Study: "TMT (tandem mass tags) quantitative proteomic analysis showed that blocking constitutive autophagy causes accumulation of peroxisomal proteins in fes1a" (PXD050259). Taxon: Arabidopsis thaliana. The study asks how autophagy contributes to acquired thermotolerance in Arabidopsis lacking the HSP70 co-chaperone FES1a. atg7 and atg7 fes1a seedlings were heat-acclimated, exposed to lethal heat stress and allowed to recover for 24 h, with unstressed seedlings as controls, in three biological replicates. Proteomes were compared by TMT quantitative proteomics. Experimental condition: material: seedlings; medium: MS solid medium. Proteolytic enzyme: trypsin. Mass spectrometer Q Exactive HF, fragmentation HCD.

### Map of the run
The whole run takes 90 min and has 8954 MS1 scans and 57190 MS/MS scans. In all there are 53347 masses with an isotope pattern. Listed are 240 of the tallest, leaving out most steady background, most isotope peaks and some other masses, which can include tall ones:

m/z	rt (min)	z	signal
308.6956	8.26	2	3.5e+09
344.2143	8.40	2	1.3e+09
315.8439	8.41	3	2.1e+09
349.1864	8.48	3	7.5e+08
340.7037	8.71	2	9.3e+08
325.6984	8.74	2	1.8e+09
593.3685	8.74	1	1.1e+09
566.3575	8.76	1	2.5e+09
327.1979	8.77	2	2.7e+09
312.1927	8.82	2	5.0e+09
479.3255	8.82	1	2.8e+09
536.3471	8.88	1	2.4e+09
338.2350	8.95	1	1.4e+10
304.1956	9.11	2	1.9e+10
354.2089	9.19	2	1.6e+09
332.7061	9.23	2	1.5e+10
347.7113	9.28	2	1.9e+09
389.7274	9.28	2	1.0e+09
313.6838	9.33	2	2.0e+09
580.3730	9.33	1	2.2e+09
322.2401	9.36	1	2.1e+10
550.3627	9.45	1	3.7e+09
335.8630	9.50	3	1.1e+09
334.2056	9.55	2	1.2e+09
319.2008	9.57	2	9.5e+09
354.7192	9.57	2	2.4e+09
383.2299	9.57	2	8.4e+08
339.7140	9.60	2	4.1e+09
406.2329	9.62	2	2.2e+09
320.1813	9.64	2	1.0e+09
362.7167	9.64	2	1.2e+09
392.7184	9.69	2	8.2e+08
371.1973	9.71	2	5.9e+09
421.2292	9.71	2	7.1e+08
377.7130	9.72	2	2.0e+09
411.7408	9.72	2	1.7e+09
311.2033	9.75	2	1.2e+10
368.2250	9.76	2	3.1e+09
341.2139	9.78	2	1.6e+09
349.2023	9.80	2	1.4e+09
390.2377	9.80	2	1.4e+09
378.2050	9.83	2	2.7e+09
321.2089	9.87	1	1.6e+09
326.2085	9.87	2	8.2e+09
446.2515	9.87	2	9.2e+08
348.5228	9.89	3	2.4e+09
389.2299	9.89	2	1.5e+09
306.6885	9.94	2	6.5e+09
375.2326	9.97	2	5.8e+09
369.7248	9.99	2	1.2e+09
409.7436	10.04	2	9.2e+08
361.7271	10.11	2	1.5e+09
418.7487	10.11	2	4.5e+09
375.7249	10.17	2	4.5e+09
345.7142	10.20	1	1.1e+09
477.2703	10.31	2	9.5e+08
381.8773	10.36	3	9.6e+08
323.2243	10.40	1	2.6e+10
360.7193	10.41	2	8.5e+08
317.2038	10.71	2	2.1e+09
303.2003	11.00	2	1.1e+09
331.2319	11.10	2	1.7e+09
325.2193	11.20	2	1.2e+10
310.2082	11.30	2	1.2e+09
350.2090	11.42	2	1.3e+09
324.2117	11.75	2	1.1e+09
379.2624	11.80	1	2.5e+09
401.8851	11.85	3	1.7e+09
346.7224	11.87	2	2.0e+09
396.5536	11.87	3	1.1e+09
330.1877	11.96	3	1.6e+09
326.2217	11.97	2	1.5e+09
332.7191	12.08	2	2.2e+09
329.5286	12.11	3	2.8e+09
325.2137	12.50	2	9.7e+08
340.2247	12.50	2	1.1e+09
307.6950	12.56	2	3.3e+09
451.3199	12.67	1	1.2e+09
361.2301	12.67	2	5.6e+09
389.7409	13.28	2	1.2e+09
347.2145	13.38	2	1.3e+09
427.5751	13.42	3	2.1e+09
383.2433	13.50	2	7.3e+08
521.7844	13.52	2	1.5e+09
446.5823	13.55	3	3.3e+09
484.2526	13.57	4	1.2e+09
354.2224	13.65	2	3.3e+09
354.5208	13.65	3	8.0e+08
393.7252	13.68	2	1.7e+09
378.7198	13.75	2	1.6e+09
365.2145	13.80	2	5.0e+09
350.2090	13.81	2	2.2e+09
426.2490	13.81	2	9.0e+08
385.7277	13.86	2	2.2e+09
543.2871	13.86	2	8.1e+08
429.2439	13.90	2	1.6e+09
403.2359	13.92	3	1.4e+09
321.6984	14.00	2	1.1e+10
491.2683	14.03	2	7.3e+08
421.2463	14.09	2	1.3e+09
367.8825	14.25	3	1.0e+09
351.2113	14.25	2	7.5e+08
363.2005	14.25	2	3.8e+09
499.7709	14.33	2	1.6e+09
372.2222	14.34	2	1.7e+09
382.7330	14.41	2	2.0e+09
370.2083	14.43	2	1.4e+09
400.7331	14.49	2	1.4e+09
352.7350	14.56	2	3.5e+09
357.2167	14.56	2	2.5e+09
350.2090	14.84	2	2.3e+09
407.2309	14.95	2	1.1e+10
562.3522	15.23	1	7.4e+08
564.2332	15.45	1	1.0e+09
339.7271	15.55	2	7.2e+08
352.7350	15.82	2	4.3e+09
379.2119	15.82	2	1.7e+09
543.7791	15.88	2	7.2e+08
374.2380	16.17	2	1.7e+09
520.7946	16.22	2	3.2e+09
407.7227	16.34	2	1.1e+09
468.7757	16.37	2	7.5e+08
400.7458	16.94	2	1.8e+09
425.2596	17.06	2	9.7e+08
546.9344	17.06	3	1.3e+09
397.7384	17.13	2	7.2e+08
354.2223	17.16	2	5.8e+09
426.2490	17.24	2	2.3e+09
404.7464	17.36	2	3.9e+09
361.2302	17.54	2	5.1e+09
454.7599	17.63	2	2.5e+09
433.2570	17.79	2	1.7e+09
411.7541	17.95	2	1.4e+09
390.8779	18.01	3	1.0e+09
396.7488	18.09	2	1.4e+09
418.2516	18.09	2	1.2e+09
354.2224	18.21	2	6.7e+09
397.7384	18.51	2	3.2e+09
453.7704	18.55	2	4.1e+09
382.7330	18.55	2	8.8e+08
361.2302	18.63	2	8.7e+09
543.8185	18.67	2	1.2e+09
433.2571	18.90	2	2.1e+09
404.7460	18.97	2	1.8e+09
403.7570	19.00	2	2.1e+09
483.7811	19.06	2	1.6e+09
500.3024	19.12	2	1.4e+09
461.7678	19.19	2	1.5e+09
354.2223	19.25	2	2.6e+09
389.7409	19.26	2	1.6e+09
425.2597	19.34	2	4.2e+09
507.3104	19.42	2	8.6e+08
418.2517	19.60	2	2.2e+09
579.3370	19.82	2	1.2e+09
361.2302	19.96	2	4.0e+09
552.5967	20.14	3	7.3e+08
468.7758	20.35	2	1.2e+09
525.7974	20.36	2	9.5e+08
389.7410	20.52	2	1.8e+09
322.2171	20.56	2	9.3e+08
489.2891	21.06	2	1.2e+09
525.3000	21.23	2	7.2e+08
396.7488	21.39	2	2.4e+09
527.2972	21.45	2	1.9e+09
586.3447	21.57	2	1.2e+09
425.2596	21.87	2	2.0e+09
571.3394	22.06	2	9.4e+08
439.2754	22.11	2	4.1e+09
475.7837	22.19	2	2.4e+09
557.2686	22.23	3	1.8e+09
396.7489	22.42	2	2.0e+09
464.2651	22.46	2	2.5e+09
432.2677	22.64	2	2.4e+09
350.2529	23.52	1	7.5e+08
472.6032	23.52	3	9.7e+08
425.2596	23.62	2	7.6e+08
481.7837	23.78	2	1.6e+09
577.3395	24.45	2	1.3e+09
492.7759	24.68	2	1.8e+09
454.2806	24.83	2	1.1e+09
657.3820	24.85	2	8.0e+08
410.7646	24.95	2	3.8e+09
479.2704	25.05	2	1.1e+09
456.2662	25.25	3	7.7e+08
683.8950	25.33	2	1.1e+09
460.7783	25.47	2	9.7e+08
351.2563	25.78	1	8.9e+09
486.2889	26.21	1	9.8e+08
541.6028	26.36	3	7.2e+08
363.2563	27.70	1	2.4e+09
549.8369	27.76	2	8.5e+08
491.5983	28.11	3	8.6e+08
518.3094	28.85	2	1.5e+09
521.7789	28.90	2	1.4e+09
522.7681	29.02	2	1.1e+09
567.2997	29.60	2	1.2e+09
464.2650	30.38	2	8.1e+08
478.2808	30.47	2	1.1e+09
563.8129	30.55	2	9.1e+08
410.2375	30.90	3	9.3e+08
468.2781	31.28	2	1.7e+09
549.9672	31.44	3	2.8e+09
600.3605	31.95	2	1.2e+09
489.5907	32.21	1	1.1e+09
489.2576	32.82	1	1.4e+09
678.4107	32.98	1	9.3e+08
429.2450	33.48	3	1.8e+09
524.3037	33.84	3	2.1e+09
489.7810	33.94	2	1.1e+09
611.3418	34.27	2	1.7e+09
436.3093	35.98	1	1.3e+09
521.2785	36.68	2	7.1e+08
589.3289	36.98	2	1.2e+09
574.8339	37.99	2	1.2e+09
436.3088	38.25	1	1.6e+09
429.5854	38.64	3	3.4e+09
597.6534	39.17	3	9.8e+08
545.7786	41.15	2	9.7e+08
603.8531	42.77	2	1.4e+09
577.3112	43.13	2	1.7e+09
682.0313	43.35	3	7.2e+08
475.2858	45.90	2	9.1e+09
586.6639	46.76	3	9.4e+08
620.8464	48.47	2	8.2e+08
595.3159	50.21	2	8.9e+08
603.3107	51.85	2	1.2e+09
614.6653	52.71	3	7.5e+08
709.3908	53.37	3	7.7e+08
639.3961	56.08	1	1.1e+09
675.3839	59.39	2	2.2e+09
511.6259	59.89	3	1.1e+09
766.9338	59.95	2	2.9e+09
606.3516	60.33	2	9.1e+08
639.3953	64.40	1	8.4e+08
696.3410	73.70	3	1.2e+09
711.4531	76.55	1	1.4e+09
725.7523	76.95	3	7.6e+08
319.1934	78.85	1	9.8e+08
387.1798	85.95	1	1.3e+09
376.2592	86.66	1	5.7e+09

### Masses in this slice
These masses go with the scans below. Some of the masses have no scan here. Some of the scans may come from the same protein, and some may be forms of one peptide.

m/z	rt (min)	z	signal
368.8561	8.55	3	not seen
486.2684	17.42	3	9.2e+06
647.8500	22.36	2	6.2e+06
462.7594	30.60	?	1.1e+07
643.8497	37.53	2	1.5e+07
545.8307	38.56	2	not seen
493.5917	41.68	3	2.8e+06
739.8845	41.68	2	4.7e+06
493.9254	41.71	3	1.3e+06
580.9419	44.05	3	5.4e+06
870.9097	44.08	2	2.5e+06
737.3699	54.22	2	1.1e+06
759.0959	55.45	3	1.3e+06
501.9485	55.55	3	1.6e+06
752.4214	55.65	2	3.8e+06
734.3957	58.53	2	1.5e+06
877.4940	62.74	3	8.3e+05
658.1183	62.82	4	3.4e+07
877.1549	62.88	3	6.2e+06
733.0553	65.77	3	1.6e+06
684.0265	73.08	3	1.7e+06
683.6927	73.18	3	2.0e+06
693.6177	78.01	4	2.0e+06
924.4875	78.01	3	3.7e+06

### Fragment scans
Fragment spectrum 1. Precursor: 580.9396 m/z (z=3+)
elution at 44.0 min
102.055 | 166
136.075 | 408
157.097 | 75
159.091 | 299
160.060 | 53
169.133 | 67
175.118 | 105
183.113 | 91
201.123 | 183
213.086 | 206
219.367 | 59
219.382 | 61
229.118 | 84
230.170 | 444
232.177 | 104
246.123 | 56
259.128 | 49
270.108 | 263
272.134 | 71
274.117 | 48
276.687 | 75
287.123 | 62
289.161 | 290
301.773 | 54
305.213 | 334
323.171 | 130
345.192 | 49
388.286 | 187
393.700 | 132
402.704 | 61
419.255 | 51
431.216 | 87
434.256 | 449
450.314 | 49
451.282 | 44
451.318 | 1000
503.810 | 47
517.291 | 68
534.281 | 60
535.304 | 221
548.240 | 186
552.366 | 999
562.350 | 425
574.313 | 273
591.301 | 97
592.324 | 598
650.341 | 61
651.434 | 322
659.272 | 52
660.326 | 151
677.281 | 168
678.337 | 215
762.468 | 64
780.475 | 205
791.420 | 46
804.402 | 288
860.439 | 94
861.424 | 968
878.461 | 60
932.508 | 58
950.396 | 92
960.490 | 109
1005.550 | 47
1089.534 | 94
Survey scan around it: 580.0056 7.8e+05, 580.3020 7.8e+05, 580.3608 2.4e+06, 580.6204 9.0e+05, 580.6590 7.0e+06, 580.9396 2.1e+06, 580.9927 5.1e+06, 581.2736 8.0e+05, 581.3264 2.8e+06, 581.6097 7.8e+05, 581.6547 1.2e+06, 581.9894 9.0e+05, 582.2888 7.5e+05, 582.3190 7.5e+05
Suggested sequence: (tmtpro)-NDGSLSWESGDNR - 99%
Source protein: Phosphoglucan, water dikinase, chloroplastic (GWD3, Q6ZY51)
Marked peaks: 175.118 [y1] | 289.161 [y2] | 548.240 [y5] | 677.281 [y6] | 950.396 [y8] | 419.255 [b1] | 534.281 [b2] | 591.301 [b3] | 678.337 [b4] | 791.420 [b5] | 878.461 [b6] | 272.134 [y2-NH3] | 659.272 [y6-H2O] | 660.326 [b4-H2O] | 860.439 [b6-H2O] | 861.424 [b6-NH3] | 650.341 [a4] | 102.055 [immonium E] | 159.091 [immonium W] | 305.213 [cleaved tag]
Further peaks fit a co-eluting peptide: (tmtpro)-ETGPDGVEVTK(tmtpro), 3+, precursor 580.66. Ions: 451.318 [y1] | 535.304 [b2] | 552.366 [y2] | 592.324 [b3] | 651.434 [y3] | 780.475 [y4] | 804.402 [b5] | 960.490 [b7] | 1089.534 [b8]

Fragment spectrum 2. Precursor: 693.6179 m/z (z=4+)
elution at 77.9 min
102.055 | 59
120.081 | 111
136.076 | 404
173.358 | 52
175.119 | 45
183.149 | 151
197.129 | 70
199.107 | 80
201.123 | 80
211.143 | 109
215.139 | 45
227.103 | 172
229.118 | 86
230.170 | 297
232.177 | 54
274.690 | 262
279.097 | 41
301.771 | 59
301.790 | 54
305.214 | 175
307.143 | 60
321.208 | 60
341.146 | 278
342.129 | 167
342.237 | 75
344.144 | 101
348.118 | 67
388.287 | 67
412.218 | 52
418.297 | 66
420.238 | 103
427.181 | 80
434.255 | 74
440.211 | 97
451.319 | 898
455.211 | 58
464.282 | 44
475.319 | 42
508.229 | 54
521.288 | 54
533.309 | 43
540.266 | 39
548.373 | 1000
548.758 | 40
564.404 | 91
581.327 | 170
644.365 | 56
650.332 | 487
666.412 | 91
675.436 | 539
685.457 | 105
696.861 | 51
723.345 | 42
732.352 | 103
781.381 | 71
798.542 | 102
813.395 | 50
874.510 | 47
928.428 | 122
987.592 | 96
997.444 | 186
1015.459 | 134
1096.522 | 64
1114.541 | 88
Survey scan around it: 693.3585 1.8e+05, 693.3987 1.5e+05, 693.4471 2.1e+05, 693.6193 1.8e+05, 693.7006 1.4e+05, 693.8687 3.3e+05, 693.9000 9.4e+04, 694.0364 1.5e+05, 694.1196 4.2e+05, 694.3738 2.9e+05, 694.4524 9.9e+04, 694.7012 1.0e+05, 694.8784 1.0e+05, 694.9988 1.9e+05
Suggested sequence: (tmtpro)-DTEYDSVLDDLTLPENVPK(tmtpro) - 99%
Source protein: Gamma carbonic anhydrase 3, mitochondrial (GAMMACA3, Q94AU7)
Marked peaks: 451.319 [y1] | 548.373 [y2] | 274.690 [y2(2+)] | 987.592 [y6] | 420.238 [b1] | 521.288 [b2] | 650.332 [b3] | 813.395 [b4] | 928.428 [b5] | 1015.459 [b6] | 1114.541 [b7] | 997.444 [b6-H2O] | 1096.522 [b7-H2O] | 183.149 [int. LP-CO] | 197.129 [int. VP] | 199.107 [int. PE-CO] | 201.123 [int. LD-CO] | 211.143 [int. LP] | 215.139 [int. LT] | 227.103 [int. PE] | 229.118 [int. LD] | 279.097 [int. YD] | 341.146 [int. PEN] | 344.144 [int. LDD] | 440.211 [int. PENV] | 102.055 [immonium E] | 136.076 [immonium Y] | 305.214 [cleaved tag]

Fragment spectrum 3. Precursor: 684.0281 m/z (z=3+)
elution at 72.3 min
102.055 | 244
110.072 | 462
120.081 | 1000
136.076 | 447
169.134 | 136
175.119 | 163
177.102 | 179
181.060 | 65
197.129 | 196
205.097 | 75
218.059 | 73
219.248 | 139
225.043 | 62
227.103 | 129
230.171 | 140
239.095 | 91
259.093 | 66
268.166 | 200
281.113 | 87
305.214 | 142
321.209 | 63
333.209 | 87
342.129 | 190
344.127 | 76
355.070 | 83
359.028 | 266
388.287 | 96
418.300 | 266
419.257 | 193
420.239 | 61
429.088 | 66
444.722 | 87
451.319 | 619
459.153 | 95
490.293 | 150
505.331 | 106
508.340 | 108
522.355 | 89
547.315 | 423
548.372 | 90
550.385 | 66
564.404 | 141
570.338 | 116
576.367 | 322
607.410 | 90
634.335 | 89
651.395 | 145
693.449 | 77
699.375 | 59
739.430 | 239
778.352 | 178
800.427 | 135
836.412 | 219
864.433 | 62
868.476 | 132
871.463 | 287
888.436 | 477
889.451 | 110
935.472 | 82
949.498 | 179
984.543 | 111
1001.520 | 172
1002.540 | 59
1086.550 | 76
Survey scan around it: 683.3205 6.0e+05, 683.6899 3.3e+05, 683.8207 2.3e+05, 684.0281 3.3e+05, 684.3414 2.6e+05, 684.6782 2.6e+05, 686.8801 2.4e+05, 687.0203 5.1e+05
Suggested sequence: (tmtpro)-NAGPEDLIATEAM(ox)LQR as its M+1 isotope - 99%
Source protein: Phosphoglucan, water dikinase, chloroplastic (GWD3, Q6ZY51)
Marked peaks: 175.119 [y1] | 634.335 [y5] | 864.433 [y7] | 935.472 [y8] | 419.257 [b1] | 490.293 [b2] | 547.315 [b3] | 888.436 [b6] | 1001.520 [b7] | 570.338 [y5-CH4SO] | 699.375 [y6-CH4SO] | 800.427 [y7-CH4SO] | 871.463 [y8-CH4SO] | 984.543 [y9-CH4SO] | 102.055 [immonium E] | 305.214 [cleaved tag]

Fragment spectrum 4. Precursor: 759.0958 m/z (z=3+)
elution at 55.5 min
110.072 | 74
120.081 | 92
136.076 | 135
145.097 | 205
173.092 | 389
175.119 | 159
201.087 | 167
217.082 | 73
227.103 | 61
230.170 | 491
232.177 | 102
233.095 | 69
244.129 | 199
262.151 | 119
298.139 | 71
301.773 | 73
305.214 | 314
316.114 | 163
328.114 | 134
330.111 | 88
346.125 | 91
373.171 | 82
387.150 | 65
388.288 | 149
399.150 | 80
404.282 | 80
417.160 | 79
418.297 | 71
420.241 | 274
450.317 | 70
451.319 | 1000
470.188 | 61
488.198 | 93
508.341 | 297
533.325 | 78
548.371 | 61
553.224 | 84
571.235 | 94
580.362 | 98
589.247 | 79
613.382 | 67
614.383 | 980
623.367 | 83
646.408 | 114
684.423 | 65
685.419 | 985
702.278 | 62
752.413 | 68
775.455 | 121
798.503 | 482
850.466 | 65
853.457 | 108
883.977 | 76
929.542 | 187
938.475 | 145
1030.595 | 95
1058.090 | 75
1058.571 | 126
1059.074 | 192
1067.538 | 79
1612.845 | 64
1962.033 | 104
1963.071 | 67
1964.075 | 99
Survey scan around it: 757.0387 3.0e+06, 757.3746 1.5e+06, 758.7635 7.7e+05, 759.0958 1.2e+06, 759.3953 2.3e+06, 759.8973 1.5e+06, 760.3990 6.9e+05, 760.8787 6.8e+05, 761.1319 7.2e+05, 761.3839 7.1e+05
Suggested sequence: (tmtpro)-DLLEK(tmtpro)EGEEDGK(tmtpro) as its M+1 isotope - 99%
Source protein: Phosphoglucan, water dikinase, chloroplastic (GWD3, Q6ZY51)
Marked peaks: 451.319 [y1] | 508.341 [y2] | 623.367 [y3] | 752.413 [y4] | 938.475 [y6] | 420.241 [b1] | 533.325 [b2] | 646.408 [b3] | 775.455 [b4] | 316.114 [int. EGE] | 305.214 [cleaved tag]

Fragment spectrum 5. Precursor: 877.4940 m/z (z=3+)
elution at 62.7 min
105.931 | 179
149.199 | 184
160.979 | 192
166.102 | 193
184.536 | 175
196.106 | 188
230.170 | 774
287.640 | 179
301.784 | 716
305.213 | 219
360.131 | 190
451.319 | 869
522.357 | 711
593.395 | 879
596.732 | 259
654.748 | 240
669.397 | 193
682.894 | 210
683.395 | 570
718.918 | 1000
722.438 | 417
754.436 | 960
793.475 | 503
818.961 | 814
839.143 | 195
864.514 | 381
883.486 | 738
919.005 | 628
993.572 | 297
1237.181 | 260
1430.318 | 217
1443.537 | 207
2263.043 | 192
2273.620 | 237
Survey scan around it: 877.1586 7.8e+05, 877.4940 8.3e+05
Suggested sequence: (tmtpro)-K(tmtpro)LQEEEAAEEAAEAAK(tmtpro) as its M+1 isotope - 99%
Source protein: Large ribosomal subunit protein uL29c (RPL29, Q9FJP3)
Marked peaks: 451.319 [y1] | 522.357 [y2] | 593.395 [y3] | 722.438 [y4] | 793.475 [y5] | 864.514 [y6] | 993.572 [y7] | 683.395 [b6(2+)] | 718.918 [b7(2+)] | 754.436 [b8(2+)] | 818.961 [b9(2+)] | 883.486 [b10(2+)] | 919.005 [b11(2+)] | 305.213 [cleaved tag]

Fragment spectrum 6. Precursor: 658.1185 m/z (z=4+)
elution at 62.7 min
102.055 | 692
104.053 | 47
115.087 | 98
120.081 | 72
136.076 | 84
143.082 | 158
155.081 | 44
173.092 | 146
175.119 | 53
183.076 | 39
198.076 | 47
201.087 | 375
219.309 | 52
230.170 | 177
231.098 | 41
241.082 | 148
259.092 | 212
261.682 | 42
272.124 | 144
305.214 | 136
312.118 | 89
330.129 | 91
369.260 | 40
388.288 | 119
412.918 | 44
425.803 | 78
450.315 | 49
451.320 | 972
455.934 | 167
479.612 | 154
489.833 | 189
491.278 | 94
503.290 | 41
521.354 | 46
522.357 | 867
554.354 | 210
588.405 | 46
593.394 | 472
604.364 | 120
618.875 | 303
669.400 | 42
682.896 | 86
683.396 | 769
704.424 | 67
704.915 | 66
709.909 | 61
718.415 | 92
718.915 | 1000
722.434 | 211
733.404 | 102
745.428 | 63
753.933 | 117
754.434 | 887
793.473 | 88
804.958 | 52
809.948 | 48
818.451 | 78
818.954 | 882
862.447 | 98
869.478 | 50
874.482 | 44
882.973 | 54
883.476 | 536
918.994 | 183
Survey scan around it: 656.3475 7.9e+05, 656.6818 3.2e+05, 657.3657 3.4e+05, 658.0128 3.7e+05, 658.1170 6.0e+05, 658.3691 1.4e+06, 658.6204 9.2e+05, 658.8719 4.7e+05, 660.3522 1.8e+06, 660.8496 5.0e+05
Suggested sequence: (tmtpro)-K(tmtpro)LQEEEAAEEAAEAAK(tmtpro) - 99%
Source protein: Large ribosomal subunit protein uL29c (RPL29, Q9FJP3)
Marked peaks: 451.320 [y1] | 522.357 [y2] | 261.682 [y2(2+)] | 593.394 [y3] | 722.434 [y4] | 793.473 [y5] | 369.260 [b1(2+)] | 425.803 [b2(2+)] | 489.833 [b3(2+)] | 554.354 [b4(2+)] | 618.875 [b5(2+)] | 683.396 [b6(2+)] | 718.915 [b7(2+)] | 754.434 [b8(2+)] | 818.954 [b9(2+)] | 883.476 [b10(2+)] | 918.994 [b11(2+)] | 704.424 [y4-H2O] | 709.909 [b7-H2O(2+)] | 745.428 [b8-H2O(2+)] | 809.948 [b9-H2O(2+)] | 115.087 [int. AA-CO] | 143.082 [int. AA] | 173.092 [int. EA-CO] | 183.076 [int. EA-H2O] | 201.087 [int. EA] | 231.098 [int. EE-CO] | 241.082 [int. EE-H2O] | 259.092 [int. EE] | 272.124 [int. EAA] | 312.118 [int. EEA-H2O] | 330.129 [int. EEA] | 102.055 [immonium E] | 305.214 [cleaved tag]

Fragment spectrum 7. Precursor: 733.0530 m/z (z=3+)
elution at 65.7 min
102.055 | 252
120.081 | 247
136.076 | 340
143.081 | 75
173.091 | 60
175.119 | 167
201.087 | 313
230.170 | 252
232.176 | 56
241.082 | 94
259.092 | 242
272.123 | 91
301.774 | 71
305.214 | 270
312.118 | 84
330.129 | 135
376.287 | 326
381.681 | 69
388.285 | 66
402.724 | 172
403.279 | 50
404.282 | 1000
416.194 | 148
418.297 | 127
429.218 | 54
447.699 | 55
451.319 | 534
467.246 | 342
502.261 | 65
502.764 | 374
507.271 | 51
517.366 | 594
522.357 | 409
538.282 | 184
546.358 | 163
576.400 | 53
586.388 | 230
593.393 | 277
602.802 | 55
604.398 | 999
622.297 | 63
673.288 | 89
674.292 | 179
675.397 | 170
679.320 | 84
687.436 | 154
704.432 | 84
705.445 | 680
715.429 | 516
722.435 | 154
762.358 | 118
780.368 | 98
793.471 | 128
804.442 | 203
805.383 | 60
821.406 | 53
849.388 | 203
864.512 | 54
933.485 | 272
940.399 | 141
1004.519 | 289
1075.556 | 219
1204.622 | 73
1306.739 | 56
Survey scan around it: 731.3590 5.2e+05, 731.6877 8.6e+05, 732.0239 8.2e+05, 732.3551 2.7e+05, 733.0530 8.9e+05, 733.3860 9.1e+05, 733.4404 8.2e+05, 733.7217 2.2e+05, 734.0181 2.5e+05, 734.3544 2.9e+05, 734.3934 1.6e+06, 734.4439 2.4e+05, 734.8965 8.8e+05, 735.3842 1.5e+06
Against scan 6, this peptide measures about 432.31 Da lighter. The peaks in common include that scan's y1, y2, y3, y4 and y5.
Suggested sequence: (tmtpro)-LQEEEAAEEAAEAAK(tmtpro) - 99%
Source protein: Large ribosomal subunit protein uL29c (RPL29, Q9FJP3)
Marked peaks: 451.319 [y1] | 522.357 [y2] | 593.393 [y3] | 722.435 [y4] | 793.471 [y5] | 864.512 [y6] | 418.297 [b1] | 546.358 [b2] | 675.397 [b3] | 804.442 [b4] | 933.485 [b5] | 1004.519 [b6] | 1075.556 [b7] | 704.432 [y4-H2O] | 272.123 [int. EAA] | 312.118 [int. EEA-H2O] | 330.129 [int. EEA] | 102.055 [immonium E] | 305.214 [cleaved tag]

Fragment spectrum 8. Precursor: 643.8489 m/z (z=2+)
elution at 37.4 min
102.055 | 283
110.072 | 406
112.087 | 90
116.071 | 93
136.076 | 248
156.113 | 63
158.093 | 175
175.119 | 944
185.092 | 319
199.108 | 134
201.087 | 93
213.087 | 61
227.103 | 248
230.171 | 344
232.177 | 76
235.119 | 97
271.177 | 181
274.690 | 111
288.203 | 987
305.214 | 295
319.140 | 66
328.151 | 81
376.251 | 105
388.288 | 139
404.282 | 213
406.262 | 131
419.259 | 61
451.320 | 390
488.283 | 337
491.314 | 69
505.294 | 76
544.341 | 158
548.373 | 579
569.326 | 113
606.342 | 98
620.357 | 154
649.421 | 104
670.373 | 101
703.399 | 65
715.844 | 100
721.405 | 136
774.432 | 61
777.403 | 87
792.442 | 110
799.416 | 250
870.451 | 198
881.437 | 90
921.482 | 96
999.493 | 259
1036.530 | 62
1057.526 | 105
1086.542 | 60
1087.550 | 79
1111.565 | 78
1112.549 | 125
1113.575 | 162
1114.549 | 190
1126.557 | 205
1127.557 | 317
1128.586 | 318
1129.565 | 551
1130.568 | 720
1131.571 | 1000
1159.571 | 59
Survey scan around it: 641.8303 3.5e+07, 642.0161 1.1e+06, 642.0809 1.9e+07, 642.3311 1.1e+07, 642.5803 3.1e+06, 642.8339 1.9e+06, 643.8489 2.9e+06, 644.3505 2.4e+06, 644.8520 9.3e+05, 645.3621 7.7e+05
Suggested sequence: (tmtpro)-TYTEAEIR - 99%
Source protein: Phosphoglucan, water dikinase, chloroplastic (GWD3, Q6ZY51)
Marked peaks: 175.119 [y1] | 288.203 [y2] | 488.283 [y4] | 881.437 [y7] | 406.262 [b1] | 569.326 [b2] | 670.373 [b3] | 799.416 [b4] | 870.451 [b5] | 999.493 [b6] | 158.093 [y1-NH3] | 271.177 [y2-NH3] | 102.055 [immonium E] | 112.087 [immonium R-NH3] | 136.076 [immonium Y] | 305.214 [cleaved tag]

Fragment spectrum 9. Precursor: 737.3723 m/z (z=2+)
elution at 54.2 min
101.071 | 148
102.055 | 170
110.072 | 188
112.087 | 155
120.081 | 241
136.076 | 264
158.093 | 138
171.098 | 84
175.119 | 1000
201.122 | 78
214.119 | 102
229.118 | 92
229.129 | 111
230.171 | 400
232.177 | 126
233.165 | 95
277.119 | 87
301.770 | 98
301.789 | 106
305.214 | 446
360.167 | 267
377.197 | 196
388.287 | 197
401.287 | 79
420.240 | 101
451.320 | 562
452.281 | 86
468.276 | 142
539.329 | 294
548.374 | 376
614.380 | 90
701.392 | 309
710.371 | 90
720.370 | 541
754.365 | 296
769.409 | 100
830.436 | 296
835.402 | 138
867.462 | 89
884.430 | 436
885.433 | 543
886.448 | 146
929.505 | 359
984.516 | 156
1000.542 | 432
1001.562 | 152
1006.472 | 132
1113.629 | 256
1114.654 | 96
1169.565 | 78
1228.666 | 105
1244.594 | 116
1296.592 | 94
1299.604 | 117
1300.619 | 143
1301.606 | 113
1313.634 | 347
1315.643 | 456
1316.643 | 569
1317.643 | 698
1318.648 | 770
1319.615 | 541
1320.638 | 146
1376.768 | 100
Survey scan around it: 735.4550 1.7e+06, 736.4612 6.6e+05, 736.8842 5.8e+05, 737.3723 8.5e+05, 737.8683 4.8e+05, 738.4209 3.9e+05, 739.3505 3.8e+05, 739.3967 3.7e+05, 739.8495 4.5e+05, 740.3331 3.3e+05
Suggested sequence: (tmtpro)-YGNDLTEMAR - 99%
Source protein: Chaperone protein ClpB4, mitochondrial (CLPB4, Q8VYJ7)
Marked peaks: 175.119 [y1] | 377.197 [y3] | 720.370 [y6] | 835.402 [y7] | 1006.472 [y9] | 468.276 [b1] | 754.365 [b4] | 867.462 [b5] | 1299.604 [b9] | 158.093 [y1-NH3] | 229.129 [y2-NH3] | 360.167 [y3-NH3] | 102.055 [immonium E] | 112.087 [immonium R-NH3] | 136.076 [immonium Y] | 305.214 [cleaved tag]

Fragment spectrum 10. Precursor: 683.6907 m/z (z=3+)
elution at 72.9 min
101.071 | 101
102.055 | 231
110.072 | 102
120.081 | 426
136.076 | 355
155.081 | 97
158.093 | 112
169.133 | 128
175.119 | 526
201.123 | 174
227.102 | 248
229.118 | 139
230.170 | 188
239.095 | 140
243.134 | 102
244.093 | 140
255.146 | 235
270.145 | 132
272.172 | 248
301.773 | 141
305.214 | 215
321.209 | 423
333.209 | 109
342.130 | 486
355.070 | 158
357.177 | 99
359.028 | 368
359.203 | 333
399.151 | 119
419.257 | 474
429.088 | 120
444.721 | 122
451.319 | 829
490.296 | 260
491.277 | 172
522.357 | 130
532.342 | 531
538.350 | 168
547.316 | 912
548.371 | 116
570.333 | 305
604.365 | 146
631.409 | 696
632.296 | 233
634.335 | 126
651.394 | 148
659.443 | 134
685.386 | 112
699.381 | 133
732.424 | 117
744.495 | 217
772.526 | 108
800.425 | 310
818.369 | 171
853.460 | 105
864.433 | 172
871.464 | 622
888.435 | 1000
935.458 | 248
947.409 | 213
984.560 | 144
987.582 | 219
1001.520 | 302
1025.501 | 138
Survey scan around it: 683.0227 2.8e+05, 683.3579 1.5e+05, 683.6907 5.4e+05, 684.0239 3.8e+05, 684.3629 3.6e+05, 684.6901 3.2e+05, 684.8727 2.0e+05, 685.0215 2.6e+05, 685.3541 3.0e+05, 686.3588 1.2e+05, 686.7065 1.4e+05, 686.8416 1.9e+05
Suggested sequence: (tmtpro)-NAGPEDLIATEAM(ox)LQR - 99%
Source protein: Phosphoglucan, water dikinase, chloroplastic (GWD3, Q6ZY51)
Marked peaks: 175.119 [y1] | 634.335 [y5] | 864.433 [y7] | 935.458 [y8] | 419.257 [b1] | 490.296 [b2] | 547.316 [b3] | 888.435 [b6] | 1001.520 [b7] | 158.093 [y1-NH3] | 570.333 [y5-CH4SO] | 699.381 [y6-CH4SO] | 800.425 [y7-CH4SO] | 871.464 [y8-CH4SO] | 342.130 [int. PED] | 399.151 [int. GPED] | 101.071 [immonium Q] | 102.055 [immonium E] | 305.214 [cleaved tag]
Further peaks fit a co-eluting peptide: (tmtpro)-NLVLAGDIEADASDSPR, 3+, precursor 683.03. Ions: 272.172 [y2] | 359.203 [y3] | 532.342 [b2] | 631.409 [b3] | 632.296 [y6] | 744.495 [b4] | 818.369 [y8] | 947.409 [y9] | 987.582 [b7]

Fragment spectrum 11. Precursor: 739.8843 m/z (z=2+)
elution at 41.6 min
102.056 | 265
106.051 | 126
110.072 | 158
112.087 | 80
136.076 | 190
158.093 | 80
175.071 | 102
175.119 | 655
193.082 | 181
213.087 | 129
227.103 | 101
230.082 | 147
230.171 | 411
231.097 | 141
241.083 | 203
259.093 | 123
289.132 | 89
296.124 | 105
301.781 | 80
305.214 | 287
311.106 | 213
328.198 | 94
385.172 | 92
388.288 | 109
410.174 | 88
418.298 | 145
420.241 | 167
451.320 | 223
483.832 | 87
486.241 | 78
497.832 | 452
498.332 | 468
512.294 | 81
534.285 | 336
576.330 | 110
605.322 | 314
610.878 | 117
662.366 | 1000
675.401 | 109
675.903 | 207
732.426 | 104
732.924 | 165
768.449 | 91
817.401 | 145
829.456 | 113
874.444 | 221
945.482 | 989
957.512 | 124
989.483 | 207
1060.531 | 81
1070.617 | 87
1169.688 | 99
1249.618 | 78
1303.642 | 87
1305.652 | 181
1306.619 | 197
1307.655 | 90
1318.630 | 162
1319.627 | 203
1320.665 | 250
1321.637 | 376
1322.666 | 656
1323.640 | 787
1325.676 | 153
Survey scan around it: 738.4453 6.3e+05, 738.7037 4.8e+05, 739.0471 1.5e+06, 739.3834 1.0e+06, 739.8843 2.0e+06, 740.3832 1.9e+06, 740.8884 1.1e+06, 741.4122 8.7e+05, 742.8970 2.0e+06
Suggested sequence: (tmtpro)-NDAPDTAIAMR - 99%
Source protein: Phosphoglucan, water dikinase, chloroplastic (GWD3, Q6ZY51)
Marked peaks: 175.119 [y1] | 662.366 [y6] | 874.444 [y8] | 945.482 [y9] | 534.285 [b2] | 605.322 [b3] | 817.401 [b5] | 989.483 [b7] | 158.093 [y1-NH3] | 289.132 [y2-NH3] | 385.172 [int. APDT] | 112.087 [immonium R-NH3] | 305.214 [cleaved tag]

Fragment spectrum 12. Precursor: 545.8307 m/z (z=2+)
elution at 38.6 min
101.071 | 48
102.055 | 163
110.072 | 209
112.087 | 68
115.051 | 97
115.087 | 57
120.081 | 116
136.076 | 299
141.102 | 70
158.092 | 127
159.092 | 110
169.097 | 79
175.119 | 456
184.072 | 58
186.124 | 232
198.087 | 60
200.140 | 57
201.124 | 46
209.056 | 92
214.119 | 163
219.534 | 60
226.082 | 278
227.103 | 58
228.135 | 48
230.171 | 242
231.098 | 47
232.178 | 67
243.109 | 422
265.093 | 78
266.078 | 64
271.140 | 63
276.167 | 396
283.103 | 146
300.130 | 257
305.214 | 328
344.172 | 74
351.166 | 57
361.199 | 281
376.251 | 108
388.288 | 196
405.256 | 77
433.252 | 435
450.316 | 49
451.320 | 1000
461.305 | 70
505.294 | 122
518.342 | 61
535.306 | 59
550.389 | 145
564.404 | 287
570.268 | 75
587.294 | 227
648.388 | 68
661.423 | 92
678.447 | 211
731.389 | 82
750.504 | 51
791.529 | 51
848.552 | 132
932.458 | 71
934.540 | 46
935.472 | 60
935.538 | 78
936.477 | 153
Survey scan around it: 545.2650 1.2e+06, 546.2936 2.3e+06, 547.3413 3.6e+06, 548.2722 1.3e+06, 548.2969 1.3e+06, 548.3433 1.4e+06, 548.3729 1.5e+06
Suggested sequence: NQGLNLK(tmtpro) - 99%
Source protein: Peroxidase 30 (PER30, Q9LSY7)
Marked peaks: 451.320 [y1] | 564.404 [y2] | 678.447 [y3] | 791.529 [y4] | 848.552 [y5] | 243.109 [b2] | 300.130 [b3] | 661.423 [y3-NH3] | 226.082 [b2-NH3] | 283.103 [b3-NH3] | 101.071 [immonium Q] | 305.214 [cleaved tag]

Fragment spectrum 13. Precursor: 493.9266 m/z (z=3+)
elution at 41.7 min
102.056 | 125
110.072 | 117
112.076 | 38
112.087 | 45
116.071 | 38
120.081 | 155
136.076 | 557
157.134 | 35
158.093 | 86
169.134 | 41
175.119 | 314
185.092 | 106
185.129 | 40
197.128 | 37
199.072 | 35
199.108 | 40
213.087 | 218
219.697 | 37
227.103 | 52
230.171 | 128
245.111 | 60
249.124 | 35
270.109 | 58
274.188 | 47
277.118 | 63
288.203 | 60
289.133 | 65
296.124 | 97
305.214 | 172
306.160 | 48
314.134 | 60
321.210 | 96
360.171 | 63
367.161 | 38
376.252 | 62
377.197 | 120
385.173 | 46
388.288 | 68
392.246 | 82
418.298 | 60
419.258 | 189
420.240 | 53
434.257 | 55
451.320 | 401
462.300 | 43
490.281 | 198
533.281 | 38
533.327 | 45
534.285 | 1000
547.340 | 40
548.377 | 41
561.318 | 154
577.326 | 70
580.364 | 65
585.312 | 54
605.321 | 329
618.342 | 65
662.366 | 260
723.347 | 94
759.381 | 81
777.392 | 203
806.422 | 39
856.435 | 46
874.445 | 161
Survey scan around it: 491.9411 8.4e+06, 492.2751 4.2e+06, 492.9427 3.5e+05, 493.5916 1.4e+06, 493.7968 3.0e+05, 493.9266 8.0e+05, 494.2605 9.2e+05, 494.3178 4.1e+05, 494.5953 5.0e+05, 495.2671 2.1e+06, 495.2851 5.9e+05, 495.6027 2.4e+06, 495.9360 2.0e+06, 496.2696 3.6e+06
Suggested sequence: (tmtpro)-NDAPDTAIAMR as its M+1 isotope - 99%
Source protein: Phosphoglucan, water dikinase, chloroplastic (GWD3, Q6ZY51)
Marked peaks: 175.119 [y1] | 306.160 [y2] | 377.197 [y3] | 490.281 [y4] | 561.318 [y5] | 662.366 [y6] | 777.392 [y7] | 874.445 [y8] | 419.258 [b1] | 534.285 [b2] | 605.321 [b3] | 158.093 [y1-NH3] | 289.133 [y2-NH3] | 360.171 [y3-NH3] | 759.381 [y7-H2O] | 856.435 [y8-H2O] | 577.326 [a3] | 157.134 [int. AI-CO] | 185.092 [int. PD-CO] | 185.129 [int. AI] | 213.087 [int. PD] | 296.124 [int. PDT-H2O] | 314.134 [int. PDT] | 385.173 [int. APDT] | 112.087 [immonium R-NH3] | 305.214 [cleaved tag]

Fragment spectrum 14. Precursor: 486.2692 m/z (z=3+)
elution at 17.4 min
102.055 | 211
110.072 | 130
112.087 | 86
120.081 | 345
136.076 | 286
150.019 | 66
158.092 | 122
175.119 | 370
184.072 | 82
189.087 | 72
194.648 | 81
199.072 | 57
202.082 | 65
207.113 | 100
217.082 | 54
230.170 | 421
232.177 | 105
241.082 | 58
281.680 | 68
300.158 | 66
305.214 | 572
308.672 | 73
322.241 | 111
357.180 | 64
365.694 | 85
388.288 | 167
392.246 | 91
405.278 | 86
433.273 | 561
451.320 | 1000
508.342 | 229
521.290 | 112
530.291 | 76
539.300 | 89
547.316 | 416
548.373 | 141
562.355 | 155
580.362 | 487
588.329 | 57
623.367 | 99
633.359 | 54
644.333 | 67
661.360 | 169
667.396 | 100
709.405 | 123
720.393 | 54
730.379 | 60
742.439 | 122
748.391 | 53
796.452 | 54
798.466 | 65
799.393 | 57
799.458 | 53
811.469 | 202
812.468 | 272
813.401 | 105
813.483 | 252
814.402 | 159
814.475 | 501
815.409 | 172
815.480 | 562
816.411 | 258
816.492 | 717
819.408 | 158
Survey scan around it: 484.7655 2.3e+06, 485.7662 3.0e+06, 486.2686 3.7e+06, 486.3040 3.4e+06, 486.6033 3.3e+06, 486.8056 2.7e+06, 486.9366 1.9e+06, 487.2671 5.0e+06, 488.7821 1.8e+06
Suggested sequence: (tmtpro)-QNNSEEK(tmtpro) - 99%
Source protein: Phosphoglucan, water dikinase, chloroplastic (GWD3, Q6ZY51)
Marked peaks: 451.320 [y1] | 580.362 [y2] | 709.405 [y3] | 433.273 [b1] | 547.316 [b2] | 661.360 [b3] | 748.391 [b4] | 562.355 [y2-H2O] | 281.680 [y2-H2O(2+)] | 530.291 [b2-NH3] | 644.333 [b3-NH3] | 730.379 [b4-H2O] | 405.278 [a1] | 633.359 [a3] | 720.393 [a4] | 102.055 [immonium E] | 305.214 [cleaved tag]

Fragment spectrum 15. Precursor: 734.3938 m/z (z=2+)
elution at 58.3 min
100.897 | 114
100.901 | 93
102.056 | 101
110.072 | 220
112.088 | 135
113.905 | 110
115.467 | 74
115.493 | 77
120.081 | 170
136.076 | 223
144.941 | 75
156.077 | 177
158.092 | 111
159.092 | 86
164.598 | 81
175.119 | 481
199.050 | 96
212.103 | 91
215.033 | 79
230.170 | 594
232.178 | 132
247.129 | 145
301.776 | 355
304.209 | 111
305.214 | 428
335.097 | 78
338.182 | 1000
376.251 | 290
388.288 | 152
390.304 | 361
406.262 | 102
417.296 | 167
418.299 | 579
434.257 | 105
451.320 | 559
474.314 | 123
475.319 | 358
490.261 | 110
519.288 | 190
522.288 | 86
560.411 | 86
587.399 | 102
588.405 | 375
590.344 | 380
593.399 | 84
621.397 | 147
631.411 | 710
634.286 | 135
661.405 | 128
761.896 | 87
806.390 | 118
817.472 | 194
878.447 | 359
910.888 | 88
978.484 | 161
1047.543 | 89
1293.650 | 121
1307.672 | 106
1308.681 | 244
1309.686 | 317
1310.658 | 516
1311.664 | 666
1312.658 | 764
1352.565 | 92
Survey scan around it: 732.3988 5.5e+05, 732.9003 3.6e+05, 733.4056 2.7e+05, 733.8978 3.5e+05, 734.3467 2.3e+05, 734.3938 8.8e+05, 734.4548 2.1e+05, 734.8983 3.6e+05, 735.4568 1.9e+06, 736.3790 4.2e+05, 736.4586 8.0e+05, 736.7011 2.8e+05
Suggested sequence: (tmtpro)-AVDINPTDYR - 85%; or something unlisted - 15%
Source protein: Anaphase-promoting complex subunit 8 (APC8, Q9STS3)
Marked peaks: 175.119 [y1] | 338.182 [y2] | 376.251 [b1] | 475.319 [b2] | 590.344 [b3] | 817.472 [b5] | 158.092 [y1-NH3] | 634.286 [y5-NH3] | 112.088 [immonium R-NH3] | 136.076 [immonium Y] | 305.214 [cleaved tag]

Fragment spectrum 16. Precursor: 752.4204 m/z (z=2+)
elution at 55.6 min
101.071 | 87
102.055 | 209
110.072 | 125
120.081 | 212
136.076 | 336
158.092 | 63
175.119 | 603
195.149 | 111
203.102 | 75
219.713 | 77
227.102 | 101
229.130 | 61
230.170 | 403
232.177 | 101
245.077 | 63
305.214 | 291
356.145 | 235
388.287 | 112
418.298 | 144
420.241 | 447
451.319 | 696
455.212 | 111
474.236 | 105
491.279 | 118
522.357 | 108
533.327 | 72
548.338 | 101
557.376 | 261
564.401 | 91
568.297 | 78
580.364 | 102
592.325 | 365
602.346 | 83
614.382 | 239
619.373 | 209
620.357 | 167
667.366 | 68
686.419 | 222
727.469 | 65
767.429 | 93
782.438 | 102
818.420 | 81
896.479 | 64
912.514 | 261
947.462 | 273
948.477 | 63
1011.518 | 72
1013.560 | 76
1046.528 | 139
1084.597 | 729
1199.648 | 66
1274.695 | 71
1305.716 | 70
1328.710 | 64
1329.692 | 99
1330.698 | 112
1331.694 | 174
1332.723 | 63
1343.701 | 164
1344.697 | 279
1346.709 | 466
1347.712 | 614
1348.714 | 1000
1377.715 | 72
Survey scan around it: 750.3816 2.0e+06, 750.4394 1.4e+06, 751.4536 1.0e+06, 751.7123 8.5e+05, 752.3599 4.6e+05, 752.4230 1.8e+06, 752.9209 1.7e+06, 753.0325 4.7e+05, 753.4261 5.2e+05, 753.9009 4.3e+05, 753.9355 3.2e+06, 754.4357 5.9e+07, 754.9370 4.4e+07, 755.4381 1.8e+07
Suggested sequence: (tmtpro)-DATPEEVLVAR - 99%
Source protein: Phosphoglucan, water dikinase, chloroplastic (GWD3, Q6ZY51)
Marked peaks: 175.119 [y1] | 557.376 [y5] | 686.419 [y6] | 912.514 [y8] | 1013.560 [y9] | 1084.597 [y10] | 420.241 [b1] | 491.279 [b2] | 592.325 [b3] | 818.420 [b5] | 947.462 [b6] | 1046.528 [b7] | 158.092 [y1-NH3] | 229.130 [y2-NH3] | 356.145 [int. PEE] | 455.212 [int. PEEV] | 568.297 [int. PEEVL] | 667.366 [int. PEEVLV] | 102.055 [immonium E] | 305.214 [cleaved tag]

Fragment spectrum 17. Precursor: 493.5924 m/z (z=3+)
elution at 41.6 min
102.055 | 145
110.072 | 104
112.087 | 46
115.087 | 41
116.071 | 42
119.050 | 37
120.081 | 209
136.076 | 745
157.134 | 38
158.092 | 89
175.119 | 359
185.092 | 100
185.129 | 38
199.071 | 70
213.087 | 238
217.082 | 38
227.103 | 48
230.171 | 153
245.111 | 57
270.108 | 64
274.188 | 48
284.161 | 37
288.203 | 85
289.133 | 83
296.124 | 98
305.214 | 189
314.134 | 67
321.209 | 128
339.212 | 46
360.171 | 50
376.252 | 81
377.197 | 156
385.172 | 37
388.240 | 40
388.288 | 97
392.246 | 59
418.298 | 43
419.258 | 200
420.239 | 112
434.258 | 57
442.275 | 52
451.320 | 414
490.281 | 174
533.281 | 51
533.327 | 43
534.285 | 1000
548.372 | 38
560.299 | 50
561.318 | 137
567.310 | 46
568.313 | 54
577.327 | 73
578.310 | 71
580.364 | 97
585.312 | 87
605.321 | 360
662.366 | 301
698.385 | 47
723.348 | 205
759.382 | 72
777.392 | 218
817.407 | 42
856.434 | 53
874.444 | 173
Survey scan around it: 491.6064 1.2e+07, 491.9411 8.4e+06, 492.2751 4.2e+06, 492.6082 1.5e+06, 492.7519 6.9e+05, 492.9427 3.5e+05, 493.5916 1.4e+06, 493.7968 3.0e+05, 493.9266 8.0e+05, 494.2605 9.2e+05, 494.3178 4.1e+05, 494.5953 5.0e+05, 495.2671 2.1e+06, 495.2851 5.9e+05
The same neutral mass as scan 11, at another charge and at about the same time. Recurring here: scan 11's b2, b3, b5, y1, y6 and y8.
Suggested sequence: (tmtpro)-NDAPDTAIAMR - 99%
Source protein: Phosphoglucan, water dikinase, chloroplastic (GWD3, Q6ZY51)
Marked peaks: 175.119 [y1] | 377.197 [y3] | 490.281 [y4] | 561.318 [y5] | 662.366 [y6] | 777.392 [y7] | 874.444 [y8] | 419.258 [b1] | 534.285 [b2] | 605.321 [b3] | 817.407 [b5] | 158.092 [y1-NH3] | 289.133 [y2-NH3] | 360.171 [y3-NH3] | 759.382 [y7-H2O] | 856.434 [y8-H2O] | 577.327 [a3] | 157.134 [int. AI-CO] | 185.092 [int. PD-CO] | 185.129 [int. AI] | 199.071 [int. DT-H2O] | 213.087 [int. PD] | 217.082 [int. DT] | 296.124 [int. PDT-H2O] | 314.134 [int. PDT] | 385.172 [int. APDT] | 112.087 [immonium R-NH3] | 305.214 [cleaved tag]

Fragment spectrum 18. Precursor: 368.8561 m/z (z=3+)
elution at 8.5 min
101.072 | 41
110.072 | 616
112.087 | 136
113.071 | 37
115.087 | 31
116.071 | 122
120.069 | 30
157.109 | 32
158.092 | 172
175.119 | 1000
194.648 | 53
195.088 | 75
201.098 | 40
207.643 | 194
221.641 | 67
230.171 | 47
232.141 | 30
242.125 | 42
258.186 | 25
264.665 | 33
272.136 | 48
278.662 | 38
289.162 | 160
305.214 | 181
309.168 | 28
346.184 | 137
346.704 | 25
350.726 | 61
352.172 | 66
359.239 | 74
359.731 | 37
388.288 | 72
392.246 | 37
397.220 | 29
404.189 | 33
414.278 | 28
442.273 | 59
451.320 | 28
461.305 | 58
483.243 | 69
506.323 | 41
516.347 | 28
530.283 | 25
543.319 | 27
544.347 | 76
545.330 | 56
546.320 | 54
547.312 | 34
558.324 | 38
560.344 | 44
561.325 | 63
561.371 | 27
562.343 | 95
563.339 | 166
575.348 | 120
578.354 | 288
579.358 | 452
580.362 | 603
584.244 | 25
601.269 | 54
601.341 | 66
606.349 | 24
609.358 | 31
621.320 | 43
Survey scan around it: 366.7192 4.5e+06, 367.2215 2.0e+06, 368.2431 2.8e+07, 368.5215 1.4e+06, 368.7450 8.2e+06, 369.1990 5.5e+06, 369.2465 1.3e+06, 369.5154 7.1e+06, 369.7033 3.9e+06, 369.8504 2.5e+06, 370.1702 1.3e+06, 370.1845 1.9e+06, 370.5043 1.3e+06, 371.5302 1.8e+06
Suggested sequence: (tmtpro)-SNDHGNR as its M+1 isotope - 95%
Source protein: Phosphoglucan, water dikinase, chloroplastic (GWD3, Q6ZY51)
Marked peaks: 175.119 [y1] | 289.162 [y2] | 346.184 [y3] | 483.243 [y4] | 242.125 [y4(2+)] | 392.246 [b1] | 621.320 [b3] | 157.109 [y1-H2O] | 158.092 [y1-NH3] | 272.136 [y2-NH3] | 110.072 [immonium H] | 112.087 [immonium R-NH3] | 305.214 [cleaved tag]

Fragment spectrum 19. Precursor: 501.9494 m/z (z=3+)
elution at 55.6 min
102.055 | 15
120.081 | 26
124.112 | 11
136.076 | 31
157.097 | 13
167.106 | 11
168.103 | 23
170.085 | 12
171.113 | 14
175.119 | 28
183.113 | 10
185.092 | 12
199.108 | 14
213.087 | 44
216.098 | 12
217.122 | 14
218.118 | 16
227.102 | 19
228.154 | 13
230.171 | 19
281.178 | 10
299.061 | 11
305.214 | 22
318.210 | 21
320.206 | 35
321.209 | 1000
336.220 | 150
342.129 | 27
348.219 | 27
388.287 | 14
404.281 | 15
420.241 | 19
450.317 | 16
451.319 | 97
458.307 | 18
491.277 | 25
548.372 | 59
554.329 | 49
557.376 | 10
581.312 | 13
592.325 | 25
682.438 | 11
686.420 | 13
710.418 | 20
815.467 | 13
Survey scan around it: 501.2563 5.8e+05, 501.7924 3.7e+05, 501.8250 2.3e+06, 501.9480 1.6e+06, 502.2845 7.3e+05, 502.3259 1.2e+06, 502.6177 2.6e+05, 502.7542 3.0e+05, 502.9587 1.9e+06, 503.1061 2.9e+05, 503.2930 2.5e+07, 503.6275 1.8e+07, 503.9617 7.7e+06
Same neutral mass as scan 16, in a different charge state and at about the same time. Shared peaks include that scan's b1, b2, b3, y1, y5 and y6.
Suggested sequence: (tmtpro)-DATPEEVLVAR - 90%
Source protein: Phosphoglucan, water dikinase, chloroplastic (GWD3, Q6ZY51)
Marked peaks: 175.119 [y1] | 458.307 [y4] | 557.376 [y5] | 686.420 [y6] | 815.467 [y7] | 420.241 [b1] | 491.277 [b2] | 592.325 [b3] | 102.055 [immonium E] | 305.214 [cleaved tag]

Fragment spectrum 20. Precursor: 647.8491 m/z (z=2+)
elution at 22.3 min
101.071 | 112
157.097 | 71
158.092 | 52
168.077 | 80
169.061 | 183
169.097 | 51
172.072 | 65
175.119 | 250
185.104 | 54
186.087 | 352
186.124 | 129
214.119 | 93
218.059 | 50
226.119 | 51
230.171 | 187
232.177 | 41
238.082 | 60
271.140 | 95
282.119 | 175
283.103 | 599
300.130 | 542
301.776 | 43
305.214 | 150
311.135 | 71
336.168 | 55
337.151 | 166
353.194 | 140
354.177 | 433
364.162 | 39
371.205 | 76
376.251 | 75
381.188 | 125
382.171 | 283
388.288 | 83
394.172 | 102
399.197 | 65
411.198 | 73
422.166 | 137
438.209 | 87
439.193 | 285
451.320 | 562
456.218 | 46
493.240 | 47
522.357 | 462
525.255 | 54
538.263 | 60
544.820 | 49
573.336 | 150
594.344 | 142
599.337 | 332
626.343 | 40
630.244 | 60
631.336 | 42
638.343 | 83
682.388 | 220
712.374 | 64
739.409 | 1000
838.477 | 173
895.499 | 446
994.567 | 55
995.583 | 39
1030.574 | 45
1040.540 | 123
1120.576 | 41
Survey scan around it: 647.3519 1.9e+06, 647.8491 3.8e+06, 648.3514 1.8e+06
Suggested sequence: unidentified

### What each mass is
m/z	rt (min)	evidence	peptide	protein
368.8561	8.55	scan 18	(tmtpro)-SNDHGNR as its M+1 isotope	GWD3
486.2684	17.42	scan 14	(tmtpro)-QNNSEEK(tmtpro)	GWD3
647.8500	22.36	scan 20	unlabelled	-
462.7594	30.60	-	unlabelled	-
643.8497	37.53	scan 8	(tmtpro)-TYTEAEIR	GWD3
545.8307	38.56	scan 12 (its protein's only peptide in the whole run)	NQGLNLK(tmtpro)	PER30 (rests on one peptide)
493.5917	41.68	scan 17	(tmtpro)-NDAPDTAIAMR	GWD3
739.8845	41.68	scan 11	(tmtpro)-NDAPDTAIAMR	GWD3
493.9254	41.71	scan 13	(tmtpro)-NDAPDTAIAMR as its M+1 isotope	GWD3
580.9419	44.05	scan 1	(tmtpro)-NDGSLSWESGDNR	GWD3
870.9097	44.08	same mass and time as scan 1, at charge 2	(tmtpro)-NDGSLSWESGDNR	GWD3
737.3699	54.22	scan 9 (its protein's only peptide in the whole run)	(tmtpro)-YGNDLTEMAR	CLPB4 (rests on one peptide)
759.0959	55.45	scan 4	(tmtpro)-DLLEK(tmtpro)EGEEDGK(tmtpro) as its M+1 isotope	GWD3
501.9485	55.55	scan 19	(tmtpro)-DATPEEVLVAR	GWD3
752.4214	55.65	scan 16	(tmtpro)-DATPEEVLVAR	GWD3
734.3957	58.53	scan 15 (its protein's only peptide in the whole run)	(tmtpro)-AVDINPTDYR	APC8 (rests on one peptide)
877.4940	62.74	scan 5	(tmtpro)-K(tmtpro)LQEEEAAEEAAEAAK(tmtpro) as its M+1 isotope	RPL29
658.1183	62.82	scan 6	(tmtpro)-K(tmtpro)LQEEEAAEEAAEAAK(tmtpro)	RPL29
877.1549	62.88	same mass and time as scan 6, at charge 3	(tmtpro)-K(tmtpro)LQEEEAAEEAAEAAK(tmtpro)	RPL29
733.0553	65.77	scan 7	(tmtpro)-LQEEEAAEEAAEAAK(tmtpro)	RPL29
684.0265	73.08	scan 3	(tmtpro)-NAGPEDLIATEAM(ox)LQR as its M+1 isotope	GWD3
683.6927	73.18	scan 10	(tmtpro)-NAGPEDLIATEAM(ox)LQR	GWD3
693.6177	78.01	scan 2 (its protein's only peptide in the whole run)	(tmtpro)-DTEYDSVLDDLTLPENVPK(tmtpro)	GAMMACA3 (rests on one peptide)
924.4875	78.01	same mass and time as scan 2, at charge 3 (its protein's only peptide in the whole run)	(tmtpro)-DTEYDSVLDDLTLPENVPK(tmtpro)	GAMMACA3 (rests on one peptide)

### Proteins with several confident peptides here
- Scans 1, 3, 4, 8, 10, 11, 13, 14, 16, 17, 18 and 19: 8 peptides of Phosphoglucan, water dikinase, chloroplastic (GWD3, Q6ZY51). These scans cover residues 136-148, 228-234, 334-344, 394-409, 506-516, 600-611, 660-667 and 925-931 of its 1196 residues.
- Scans 5, 6 and 7: 2 peptides of Large ribosomal subunit protein uL29c (RPL29, Q9FJP3). These scans cover residues 156-171 of its 173 residues.